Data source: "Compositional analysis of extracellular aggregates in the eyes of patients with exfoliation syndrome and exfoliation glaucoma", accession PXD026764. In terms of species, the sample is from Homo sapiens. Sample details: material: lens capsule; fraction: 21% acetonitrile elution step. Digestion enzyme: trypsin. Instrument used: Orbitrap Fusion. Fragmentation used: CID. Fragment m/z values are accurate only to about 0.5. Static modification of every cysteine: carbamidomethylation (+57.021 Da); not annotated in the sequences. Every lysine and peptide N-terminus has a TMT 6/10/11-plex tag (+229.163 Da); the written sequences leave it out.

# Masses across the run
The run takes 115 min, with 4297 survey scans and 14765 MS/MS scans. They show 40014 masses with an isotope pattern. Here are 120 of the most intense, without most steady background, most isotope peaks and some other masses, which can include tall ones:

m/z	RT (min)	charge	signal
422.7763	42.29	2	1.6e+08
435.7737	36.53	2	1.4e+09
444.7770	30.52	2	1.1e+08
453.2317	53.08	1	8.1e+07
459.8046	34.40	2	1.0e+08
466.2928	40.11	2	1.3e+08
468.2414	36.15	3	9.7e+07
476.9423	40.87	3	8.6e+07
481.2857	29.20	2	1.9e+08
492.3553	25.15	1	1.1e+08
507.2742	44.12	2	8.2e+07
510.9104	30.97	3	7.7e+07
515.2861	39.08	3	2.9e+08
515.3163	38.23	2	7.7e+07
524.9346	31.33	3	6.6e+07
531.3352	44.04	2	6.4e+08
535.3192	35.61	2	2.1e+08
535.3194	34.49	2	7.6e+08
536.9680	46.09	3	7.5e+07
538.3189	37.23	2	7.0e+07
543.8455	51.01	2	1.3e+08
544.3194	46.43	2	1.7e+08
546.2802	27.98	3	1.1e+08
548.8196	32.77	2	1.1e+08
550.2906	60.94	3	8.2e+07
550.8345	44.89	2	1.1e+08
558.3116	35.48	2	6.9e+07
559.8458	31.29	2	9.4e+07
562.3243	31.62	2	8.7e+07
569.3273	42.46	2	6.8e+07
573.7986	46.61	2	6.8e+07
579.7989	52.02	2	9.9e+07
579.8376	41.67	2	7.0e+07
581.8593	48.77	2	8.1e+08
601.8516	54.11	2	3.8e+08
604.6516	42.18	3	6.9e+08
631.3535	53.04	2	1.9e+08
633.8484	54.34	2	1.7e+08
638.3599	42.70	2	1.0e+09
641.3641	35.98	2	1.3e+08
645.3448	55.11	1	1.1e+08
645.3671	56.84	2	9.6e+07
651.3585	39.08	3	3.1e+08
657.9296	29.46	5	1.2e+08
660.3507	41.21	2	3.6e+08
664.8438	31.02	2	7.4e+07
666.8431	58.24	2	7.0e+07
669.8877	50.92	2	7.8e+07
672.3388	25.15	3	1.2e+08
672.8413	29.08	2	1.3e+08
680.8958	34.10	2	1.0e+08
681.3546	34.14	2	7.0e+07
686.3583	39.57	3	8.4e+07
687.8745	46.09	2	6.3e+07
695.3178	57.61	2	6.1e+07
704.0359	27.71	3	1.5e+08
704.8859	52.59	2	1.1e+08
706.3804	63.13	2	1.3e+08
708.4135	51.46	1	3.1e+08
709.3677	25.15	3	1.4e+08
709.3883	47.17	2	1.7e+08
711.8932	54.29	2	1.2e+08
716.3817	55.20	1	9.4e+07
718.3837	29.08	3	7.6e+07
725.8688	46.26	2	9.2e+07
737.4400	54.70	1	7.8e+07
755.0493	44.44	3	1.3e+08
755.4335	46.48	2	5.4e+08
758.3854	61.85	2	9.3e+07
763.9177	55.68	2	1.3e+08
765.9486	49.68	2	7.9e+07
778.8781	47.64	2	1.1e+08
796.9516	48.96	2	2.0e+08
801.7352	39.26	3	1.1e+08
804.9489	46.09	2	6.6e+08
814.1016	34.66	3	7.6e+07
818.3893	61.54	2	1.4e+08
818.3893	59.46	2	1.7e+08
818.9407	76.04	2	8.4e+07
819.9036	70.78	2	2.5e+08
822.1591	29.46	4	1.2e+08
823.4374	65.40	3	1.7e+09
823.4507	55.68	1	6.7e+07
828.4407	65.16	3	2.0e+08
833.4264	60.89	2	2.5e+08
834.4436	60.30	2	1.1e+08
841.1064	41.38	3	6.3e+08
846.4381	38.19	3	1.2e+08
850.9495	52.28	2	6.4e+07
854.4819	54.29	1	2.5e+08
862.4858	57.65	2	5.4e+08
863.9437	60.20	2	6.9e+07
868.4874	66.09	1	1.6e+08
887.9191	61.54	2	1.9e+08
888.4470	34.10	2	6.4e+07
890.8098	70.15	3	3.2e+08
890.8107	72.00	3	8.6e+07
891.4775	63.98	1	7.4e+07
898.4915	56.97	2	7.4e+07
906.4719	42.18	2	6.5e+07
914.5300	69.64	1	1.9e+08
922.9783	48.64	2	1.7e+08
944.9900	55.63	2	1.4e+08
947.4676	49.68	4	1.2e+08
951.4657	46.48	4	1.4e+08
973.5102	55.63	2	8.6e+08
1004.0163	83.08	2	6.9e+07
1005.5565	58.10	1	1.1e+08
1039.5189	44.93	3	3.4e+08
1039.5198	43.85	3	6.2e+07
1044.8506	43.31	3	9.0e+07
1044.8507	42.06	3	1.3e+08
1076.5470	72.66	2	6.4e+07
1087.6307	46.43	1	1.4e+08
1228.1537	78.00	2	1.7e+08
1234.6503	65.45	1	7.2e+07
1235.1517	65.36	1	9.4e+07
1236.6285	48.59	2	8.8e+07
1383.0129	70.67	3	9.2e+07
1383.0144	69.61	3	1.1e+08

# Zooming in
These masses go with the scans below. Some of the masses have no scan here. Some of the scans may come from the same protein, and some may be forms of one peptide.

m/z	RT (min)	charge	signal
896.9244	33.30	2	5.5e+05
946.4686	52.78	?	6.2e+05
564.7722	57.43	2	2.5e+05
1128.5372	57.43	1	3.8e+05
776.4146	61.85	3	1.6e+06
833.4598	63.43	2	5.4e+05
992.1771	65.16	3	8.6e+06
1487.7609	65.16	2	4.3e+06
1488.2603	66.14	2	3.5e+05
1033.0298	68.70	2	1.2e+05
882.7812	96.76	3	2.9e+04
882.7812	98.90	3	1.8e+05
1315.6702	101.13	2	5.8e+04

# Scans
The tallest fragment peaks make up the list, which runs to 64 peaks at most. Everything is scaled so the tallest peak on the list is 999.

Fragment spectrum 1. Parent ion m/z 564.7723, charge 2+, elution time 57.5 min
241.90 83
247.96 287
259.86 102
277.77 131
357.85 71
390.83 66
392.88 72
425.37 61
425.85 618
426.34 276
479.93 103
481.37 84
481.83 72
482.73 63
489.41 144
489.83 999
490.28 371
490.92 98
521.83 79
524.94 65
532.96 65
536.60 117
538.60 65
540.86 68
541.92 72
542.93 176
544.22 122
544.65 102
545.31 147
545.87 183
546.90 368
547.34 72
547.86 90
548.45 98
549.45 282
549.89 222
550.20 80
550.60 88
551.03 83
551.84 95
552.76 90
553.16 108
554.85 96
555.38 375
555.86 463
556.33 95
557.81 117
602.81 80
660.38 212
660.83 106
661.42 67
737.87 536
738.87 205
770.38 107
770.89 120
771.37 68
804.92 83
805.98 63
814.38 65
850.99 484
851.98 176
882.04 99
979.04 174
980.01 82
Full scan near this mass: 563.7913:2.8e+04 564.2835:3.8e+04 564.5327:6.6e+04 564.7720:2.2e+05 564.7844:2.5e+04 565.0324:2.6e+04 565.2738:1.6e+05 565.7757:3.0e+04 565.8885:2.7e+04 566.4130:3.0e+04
Fragment annotation: 737.87 [b4]; 850.99 [b5]; 555.38 [precursor-H2O²⁺]; 738.87 [b4+i]; 851.98 [b5+i]; 979.04 [b6]; 277.77 [y2]; 980.01 [b6+i]; 392.88 [b1]; 390.83 [y3]; 524.94 [a2]
Best hit: YCGQLQM
Match confidence: fairly high
From: Keratin, type I cytoskeletal 9 (KRT9, P35527) (or a close relative), a common contaminant

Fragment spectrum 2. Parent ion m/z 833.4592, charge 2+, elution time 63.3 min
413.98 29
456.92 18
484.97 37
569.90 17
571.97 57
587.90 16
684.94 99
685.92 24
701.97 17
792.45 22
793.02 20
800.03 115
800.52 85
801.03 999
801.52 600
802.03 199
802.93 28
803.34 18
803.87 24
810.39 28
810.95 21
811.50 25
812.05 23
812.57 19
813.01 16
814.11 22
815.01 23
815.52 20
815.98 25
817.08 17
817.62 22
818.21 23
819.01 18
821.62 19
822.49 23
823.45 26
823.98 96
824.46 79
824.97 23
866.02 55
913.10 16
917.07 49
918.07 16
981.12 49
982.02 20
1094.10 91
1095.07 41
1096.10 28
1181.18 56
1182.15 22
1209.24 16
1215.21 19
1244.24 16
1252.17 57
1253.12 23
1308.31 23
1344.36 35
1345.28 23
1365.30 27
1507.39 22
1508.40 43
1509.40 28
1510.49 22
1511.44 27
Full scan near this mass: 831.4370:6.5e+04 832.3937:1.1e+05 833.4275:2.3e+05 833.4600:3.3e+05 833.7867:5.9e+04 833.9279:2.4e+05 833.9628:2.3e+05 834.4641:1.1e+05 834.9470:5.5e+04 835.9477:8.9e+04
Fragment annotation: 800.03 [b5]; 684.94 [b4]; 823.98 [precursor-H2O²⁺]; 866.02 [y5]; 981.12 [y6]; 685.92 [b4+i]; 1308.31 [y9]; 982.02 [y6+i]
Best hit: QVLDN[Deamidated]LTM[Oxidation]EK
Match confidence: very low
From: Keratin, type I cytoskeletal 9 (KRT9, P35527) (or a close relative), a common contaminant, if the peptide is right

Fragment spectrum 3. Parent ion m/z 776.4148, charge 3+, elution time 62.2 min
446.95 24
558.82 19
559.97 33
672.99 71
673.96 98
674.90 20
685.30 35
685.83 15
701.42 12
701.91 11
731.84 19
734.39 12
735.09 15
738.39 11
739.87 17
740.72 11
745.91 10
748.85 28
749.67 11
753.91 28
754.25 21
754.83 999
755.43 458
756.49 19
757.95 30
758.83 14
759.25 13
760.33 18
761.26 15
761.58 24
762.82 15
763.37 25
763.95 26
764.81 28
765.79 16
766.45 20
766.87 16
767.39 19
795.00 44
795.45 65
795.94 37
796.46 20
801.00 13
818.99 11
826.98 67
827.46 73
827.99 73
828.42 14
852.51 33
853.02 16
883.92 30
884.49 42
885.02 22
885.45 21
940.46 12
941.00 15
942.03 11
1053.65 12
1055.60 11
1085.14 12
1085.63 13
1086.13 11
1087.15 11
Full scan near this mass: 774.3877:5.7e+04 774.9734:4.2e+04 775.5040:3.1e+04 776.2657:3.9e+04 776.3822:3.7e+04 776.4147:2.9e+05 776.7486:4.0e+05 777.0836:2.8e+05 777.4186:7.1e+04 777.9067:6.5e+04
Fragment annotation: 754.83 [b10-H2O²⁺]; 673.96 [b4]; 559.97 [y3]; 446.95 [y2]; 674.90 [b4+i]
Best hit: TLN[Deamidated]DM[Oxidation]RQEYEQLIAK
Match confidence: low
Alternatives: TLNDM[Oxidation]RQEYEQ[Deamidated]LIAK, very low; TLNDM[Oxidation]RQ[Deamidated]EYEQLIAK, very low
From: Keratin, type I cytoskeletal 9 (KRT9, P35527) (or a close relative), a common contaminant

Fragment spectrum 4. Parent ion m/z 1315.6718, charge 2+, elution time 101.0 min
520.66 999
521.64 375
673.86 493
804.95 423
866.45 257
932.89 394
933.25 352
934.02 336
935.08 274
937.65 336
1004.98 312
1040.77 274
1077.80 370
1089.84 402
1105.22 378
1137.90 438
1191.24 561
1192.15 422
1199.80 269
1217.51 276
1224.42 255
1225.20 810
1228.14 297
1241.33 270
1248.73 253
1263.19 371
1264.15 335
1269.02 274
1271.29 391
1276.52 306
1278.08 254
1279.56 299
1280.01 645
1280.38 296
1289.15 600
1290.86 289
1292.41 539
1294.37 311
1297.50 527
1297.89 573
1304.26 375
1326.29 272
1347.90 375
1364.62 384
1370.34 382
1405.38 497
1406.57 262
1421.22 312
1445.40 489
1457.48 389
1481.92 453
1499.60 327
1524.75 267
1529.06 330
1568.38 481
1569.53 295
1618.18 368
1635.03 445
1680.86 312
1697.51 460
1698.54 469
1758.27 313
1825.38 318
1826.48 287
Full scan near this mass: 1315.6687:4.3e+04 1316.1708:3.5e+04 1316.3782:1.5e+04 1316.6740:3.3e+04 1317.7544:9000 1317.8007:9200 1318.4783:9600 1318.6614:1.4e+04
Fragment annotation: 1225.20 [b8]; 1191.24 [y8]; 1405.38 [y10]; 673.86 [b4]; 1568.38 [b11]; 1698.54 [y12+i]; 1697.51 [y12]; 804.95 [b5]; 1192.15 [y8+i]; 1304.26 [y9]; 933.25 [y6 or b6]; 1569.53 [b11+i]; 1326.29 [b9]; 1406.57 [y10+i]
Best hit: SDLEMQYETLQ[Deamidated]EELMALK
Match confidence: fairly high
From: Keratin, type I cytoskeletal 9 (KRT9, P35527) (or a close relative), a common contaminant

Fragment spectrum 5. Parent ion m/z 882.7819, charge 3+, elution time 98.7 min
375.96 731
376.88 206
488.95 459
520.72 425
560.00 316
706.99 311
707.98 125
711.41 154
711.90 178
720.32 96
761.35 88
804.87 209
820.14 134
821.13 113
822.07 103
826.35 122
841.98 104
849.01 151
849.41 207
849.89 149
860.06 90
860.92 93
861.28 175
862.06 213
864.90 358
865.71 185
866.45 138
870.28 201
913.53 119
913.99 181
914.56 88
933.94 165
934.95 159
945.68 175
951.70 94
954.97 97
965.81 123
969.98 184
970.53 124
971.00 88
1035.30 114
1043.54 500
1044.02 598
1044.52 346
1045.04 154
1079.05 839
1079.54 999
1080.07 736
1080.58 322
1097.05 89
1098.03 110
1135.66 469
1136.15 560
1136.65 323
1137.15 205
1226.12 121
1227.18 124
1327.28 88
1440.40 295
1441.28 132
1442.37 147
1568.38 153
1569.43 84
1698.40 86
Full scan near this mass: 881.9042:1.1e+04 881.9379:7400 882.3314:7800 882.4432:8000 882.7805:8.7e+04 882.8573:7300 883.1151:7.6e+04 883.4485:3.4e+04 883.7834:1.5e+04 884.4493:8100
Fragment annotation: 1079.54 [b16²⁺]; 375.96 [y1]; 1044.02 [b15²⁺]; 1136.15 [b17²⁺]; 488.95 [y2]; 560.00 [y3]; 706.99 [y4]; 1440.40 [b10]; 849.41 [b12²⁺]; 376.88 [y1+i]; 913.99 [b13²⁺]; 933.94 [b6]; 1568.38 [b11]; 820.14 [y5]; 1441.28 [b10+i]; 707.98 [y4+i]; 970.53 [b14²⁺]; 1226.12 [b8]; 1097.05 [b7]; 1327.28 [b9]; 1569.43 [b11+i]
Best hit: SDLEMQ[Deamidated]YETLQEELM[Oxidation]ALK
Match confidence: low
Alternatives: SDLEMQYETLQ[Deamidated]EELM[Oxidation]ALK, low
From: Keratin, type I cytoskeletal 9 (KRT9, P35527) (or a close relative), a common contaminant

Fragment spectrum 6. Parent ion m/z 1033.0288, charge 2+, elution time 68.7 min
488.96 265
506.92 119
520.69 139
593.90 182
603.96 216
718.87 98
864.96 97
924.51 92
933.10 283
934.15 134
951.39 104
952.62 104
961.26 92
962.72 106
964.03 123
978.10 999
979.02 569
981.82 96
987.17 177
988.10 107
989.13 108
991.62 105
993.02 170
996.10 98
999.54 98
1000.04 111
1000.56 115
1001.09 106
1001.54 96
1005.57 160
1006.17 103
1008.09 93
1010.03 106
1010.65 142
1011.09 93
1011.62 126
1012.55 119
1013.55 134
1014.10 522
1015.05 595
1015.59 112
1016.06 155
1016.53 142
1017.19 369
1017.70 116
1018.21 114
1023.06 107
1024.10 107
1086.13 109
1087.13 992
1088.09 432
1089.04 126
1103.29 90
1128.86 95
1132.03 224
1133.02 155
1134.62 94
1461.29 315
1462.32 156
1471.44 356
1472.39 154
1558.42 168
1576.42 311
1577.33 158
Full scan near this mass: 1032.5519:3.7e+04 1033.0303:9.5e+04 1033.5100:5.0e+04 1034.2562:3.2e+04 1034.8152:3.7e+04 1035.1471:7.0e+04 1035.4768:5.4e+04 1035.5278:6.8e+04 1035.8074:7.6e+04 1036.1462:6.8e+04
Fragment annotation: 1017.19 [b6]; 1471.44 [y10]; 1461.29 [b10]; 1576.42 [b11]; 933.10 [y6]; 488.96 [y2 or b2-H2O]; 1132.03 [b7]; 603.96 [y3]; 593.90 [b3]; 1558.42 [y11]; 1577.33 [b11+i]; 1462.32 [b10+i]; 1133.02 [b7+i]; 1472.39 [y10+i]; 934.15 [y6+i]; 506.92 [b2]; 1000.04 [b6-NH3]
Best hit: NYSPYYN[Deamidated]TIDDLK
Match confidence: fairly high
From: Keratin, type I cytoskeletal 9 (KRT9, P35527) (or a close relative), a common contaminant

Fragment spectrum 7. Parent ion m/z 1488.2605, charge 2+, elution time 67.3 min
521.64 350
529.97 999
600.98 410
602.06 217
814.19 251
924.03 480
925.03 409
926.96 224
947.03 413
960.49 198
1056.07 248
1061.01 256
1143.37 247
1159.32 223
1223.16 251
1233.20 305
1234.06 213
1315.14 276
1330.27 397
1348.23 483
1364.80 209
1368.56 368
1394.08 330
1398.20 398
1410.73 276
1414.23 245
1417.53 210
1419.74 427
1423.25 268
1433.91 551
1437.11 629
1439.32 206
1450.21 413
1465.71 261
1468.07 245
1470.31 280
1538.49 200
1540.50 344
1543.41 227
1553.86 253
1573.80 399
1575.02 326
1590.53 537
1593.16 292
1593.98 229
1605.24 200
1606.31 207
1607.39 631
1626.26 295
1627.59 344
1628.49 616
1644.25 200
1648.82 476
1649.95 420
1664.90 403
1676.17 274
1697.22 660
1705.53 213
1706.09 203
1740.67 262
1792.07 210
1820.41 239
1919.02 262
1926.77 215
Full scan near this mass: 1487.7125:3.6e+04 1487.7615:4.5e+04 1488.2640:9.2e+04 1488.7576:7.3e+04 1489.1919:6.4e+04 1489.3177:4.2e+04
Fragment annotation: 529.97 [y3]; 947.03 [b6]; 600.98 [y4]; 1330.27 [b10-NH3]; 1368.56 [y11]; 1627.59 [y14]; 1540.50 [y13]; 1233.20 [b9]; 814.19 [y6]; 602.06 [y4+i]; 1926.77 [y17]; 1705.53 [b14]; 1234.06 [b9+i]; 1417.53 [b11-NH3]
Best hit: EEMSQLTGQNSGDVNVEINVAPGK with an M+1 precursor
Match confidence: very low
From: Keratin, type I cytoskeletal 9 (KRT9, P35527) (or a close relative), a common contaminant, if the peptide is right

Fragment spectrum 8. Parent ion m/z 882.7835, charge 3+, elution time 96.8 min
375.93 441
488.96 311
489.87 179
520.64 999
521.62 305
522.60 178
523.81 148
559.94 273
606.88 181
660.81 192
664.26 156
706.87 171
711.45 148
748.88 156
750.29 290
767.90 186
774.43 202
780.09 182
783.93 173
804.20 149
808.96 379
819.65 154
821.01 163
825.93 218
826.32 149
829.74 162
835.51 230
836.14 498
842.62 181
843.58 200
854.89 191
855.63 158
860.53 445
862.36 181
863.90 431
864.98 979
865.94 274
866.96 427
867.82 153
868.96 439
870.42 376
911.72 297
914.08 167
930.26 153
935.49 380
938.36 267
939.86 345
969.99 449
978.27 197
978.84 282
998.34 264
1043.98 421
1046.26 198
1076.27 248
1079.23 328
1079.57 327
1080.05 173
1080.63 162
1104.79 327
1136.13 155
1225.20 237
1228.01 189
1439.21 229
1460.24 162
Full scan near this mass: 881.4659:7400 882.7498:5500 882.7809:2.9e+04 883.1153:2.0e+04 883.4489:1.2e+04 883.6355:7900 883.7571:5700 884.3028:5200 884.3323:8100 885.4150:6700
Fragment annotation: 969.99 [b14²⁺]; 375.93 [y1]; 1043.98 [b15²⁺]; 1079.23 [b16²⁺]; 488.96 [y2]; 559.94 [y3]; 1225.20 [b8]; 1439.21 [b10]; 660.81 [y9²⁺]; 914.08 [b13²⁺]; 1136.13 [b17²⁺]
Best hit: SDLEMQYETLQ[Deamidated]EELM[Oxidation]ALK
Match confidence: very low
Alternatives: SDLEMQ[Deamidated]YETLQEELM[Oxidation]ALK, very low
From: Keratin, type I cytoskeletal 9 (KRT9, P35527) (or a close relative), a common contaminant, if the peptide is right

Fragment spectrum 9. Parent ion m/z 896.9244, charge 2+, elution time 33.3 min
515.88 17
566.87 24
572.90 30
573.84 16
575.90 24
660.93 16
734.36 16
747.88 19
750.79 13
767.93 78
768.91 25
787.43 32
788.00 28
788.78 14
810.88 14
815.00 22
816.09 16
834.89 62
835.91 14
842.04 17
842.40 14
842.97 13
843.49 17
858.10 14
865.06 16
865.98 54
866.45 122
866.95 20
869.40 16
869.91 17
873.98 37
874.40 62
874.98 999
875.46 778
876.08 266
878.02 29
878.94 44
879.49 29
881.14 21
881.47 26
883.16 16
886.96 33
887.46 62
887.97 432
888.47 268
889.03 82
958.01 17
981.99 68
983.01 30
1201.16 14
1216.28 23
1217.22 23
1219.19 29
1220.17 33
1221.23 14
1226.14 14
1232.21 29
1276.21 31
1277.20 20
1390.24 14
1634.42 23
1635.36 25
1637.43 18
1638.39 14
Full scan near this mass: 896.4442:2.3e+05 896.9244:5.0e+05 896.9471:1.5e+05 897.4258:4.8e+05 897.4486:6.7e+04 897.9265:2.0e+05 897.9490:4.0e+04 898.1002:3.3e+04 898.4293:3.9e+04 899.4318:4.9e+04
Fragment annotation: none
Best hit: unassigned

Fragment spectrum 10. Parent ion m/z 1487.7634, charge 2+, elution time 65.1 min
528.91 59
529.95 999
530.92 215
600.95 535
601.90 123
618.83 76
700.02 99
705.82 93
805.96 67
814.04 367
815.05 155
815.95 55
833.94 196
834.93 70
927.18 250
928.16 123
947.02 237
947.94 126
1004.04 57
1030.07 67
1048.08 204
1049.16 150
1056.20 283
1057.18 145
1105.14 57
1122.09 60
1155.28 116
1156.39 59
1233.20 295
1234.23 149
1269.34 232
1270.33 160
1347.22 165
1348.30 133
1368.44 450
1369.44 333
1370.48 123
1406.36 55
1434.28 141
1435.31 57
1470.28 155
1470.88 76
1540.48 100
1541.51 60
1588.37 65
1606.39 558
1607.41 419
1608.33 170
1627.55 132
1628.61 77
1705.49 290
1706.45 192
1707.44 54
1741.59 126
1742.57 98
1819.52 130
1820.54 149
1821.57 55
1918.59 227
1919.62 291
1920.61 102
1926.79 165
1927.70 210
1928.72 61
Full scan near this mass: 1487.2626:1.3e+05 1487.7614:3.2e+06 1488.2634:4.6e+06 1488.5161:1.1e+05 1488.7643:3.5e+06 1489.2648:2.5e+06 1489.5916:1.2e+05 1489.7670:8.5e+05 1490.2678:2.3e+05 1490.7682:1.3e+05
Fragment annotation: 529.95 [y3]; 1606.39 [b13]; 600.95 [y4 or b3-H2O]; 1368.44 [y11]; 1607.41 [b13+i]; 814.04 [y6]; 1369.44 [y11+i]; 1233.20 [b9]; 1919.62 [b16+i]; 1705.49 [b14]; 1056.20 [y8]; 927.18 [y7]; 947.02 [b6]; 1269.34 [y10]; 1918.59 [b16]; 530.92 [y3+i]; 1927.70 [y17+i]; 1048.08 [b7]; 833.94 [b5]; 1706.45 [b14+i]; 1347.22 [b10]; 1926.79 [y17]; 1270.33 [y10+i]; 815.05 [y6+i]; 1049.16 [b7+i]; 1234.23 [b9+i]; 1820.54 [b15+i]; 1057.18 [y8+i]; 1434.28 [b11]; 1348.30 [b10+i]; 1627.55 [y14]; 1819.52 [b15]; 947.94 [b6+i]; 1741.59 [y15]; 928.16 [y7+i]; 1155.28 [y9]; 1540.48 [y13]; 700.02 [y5]; 1742.57 [y15+i]; 1628.61 [y14+i]; 618.83 [b3]; 834.93 [b5+i]; 1030.07 [b7-H2O]; 805.96 [a5]; 1588.37 [b13-H2O]; 1541.51 [y13+i]; 1156.39 [y9+i]; 1105.14 [b8]; 1435.31 [b11+i]; 1406.36 [a11]
Best hit: EEMSQLTGQNSGDVNVEINVAPGK
Match confidence: high
From: Keratin, type I cytoskeletal 9 (KRT9, P35527) (or a close relative), a common contaminant

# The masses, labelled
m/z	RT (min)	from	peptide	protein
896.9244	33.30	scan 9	not assigned	-
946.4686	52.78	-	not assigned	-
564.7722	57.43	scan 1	YCGQLQM	KRT9 (or a close relative), a contaminant
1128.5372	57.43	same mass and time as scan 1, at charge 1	YCGQLQM	KRT9 (or a close relative), a contaminant
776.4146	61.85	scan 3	TLN[Deamidated]DM[Oxidation]RQEYEQLIAK (site uncertain)	KRT9 (or a close relative), a contaminant
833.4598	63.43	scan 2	QVLDN[Deamidated]LTM[Oxidation]EK (only a guess)	KRT9 (or a close relative), a contaminant, if the peptide is right
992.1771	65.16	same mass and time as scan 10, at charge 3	EEMSQLTGQNSGDVNVEINVAPGK	KRT9 (or a close relative), a contaminant
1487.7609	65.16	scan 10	EEMSQLTGQNSGDVNVEINVAPGK	KRT9 (or a close relative), a contaminant
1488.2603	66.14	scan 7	EEMSQLTGQNSGDVNVEINVAPGK with an M+1 precursor (only a guess)	KRT9 (or a close relative), a contaminant, if the peptide is right
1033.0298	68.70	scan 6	NYSPYYN[Deamidated]TIDDLK	KRT9 (or a close relative), a contaminant
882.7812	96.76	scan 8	SDLEMQYETLQ[Deamidated]EELM[Oxidation]ALK (only a guess)	KRT9 (or a close relative), a contaminant, if the peptide is right
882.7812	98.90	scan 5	SDLEMQ[Deamidated]YETLQEELM[Oxidation]ALK (site uncertain)	KRT9 (or a close relative), a contaminant
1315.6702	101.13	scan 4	SDLEMQYETLQ[Deamidated]EELMALK	KRT9 (or a close relative), a contaminant

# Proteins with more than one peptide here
- Scans 1, 3, 4, 5, 6 and 10: 5 peptides of Keratin, type I cytoskeletal 9 (KRT9, P35527), a common contaminant. These scans cover residues 200-212, 272-289, 294-317, 322-336 and 405-411 of its 623 residues. Scans 2, 7 and 8 may belong here too.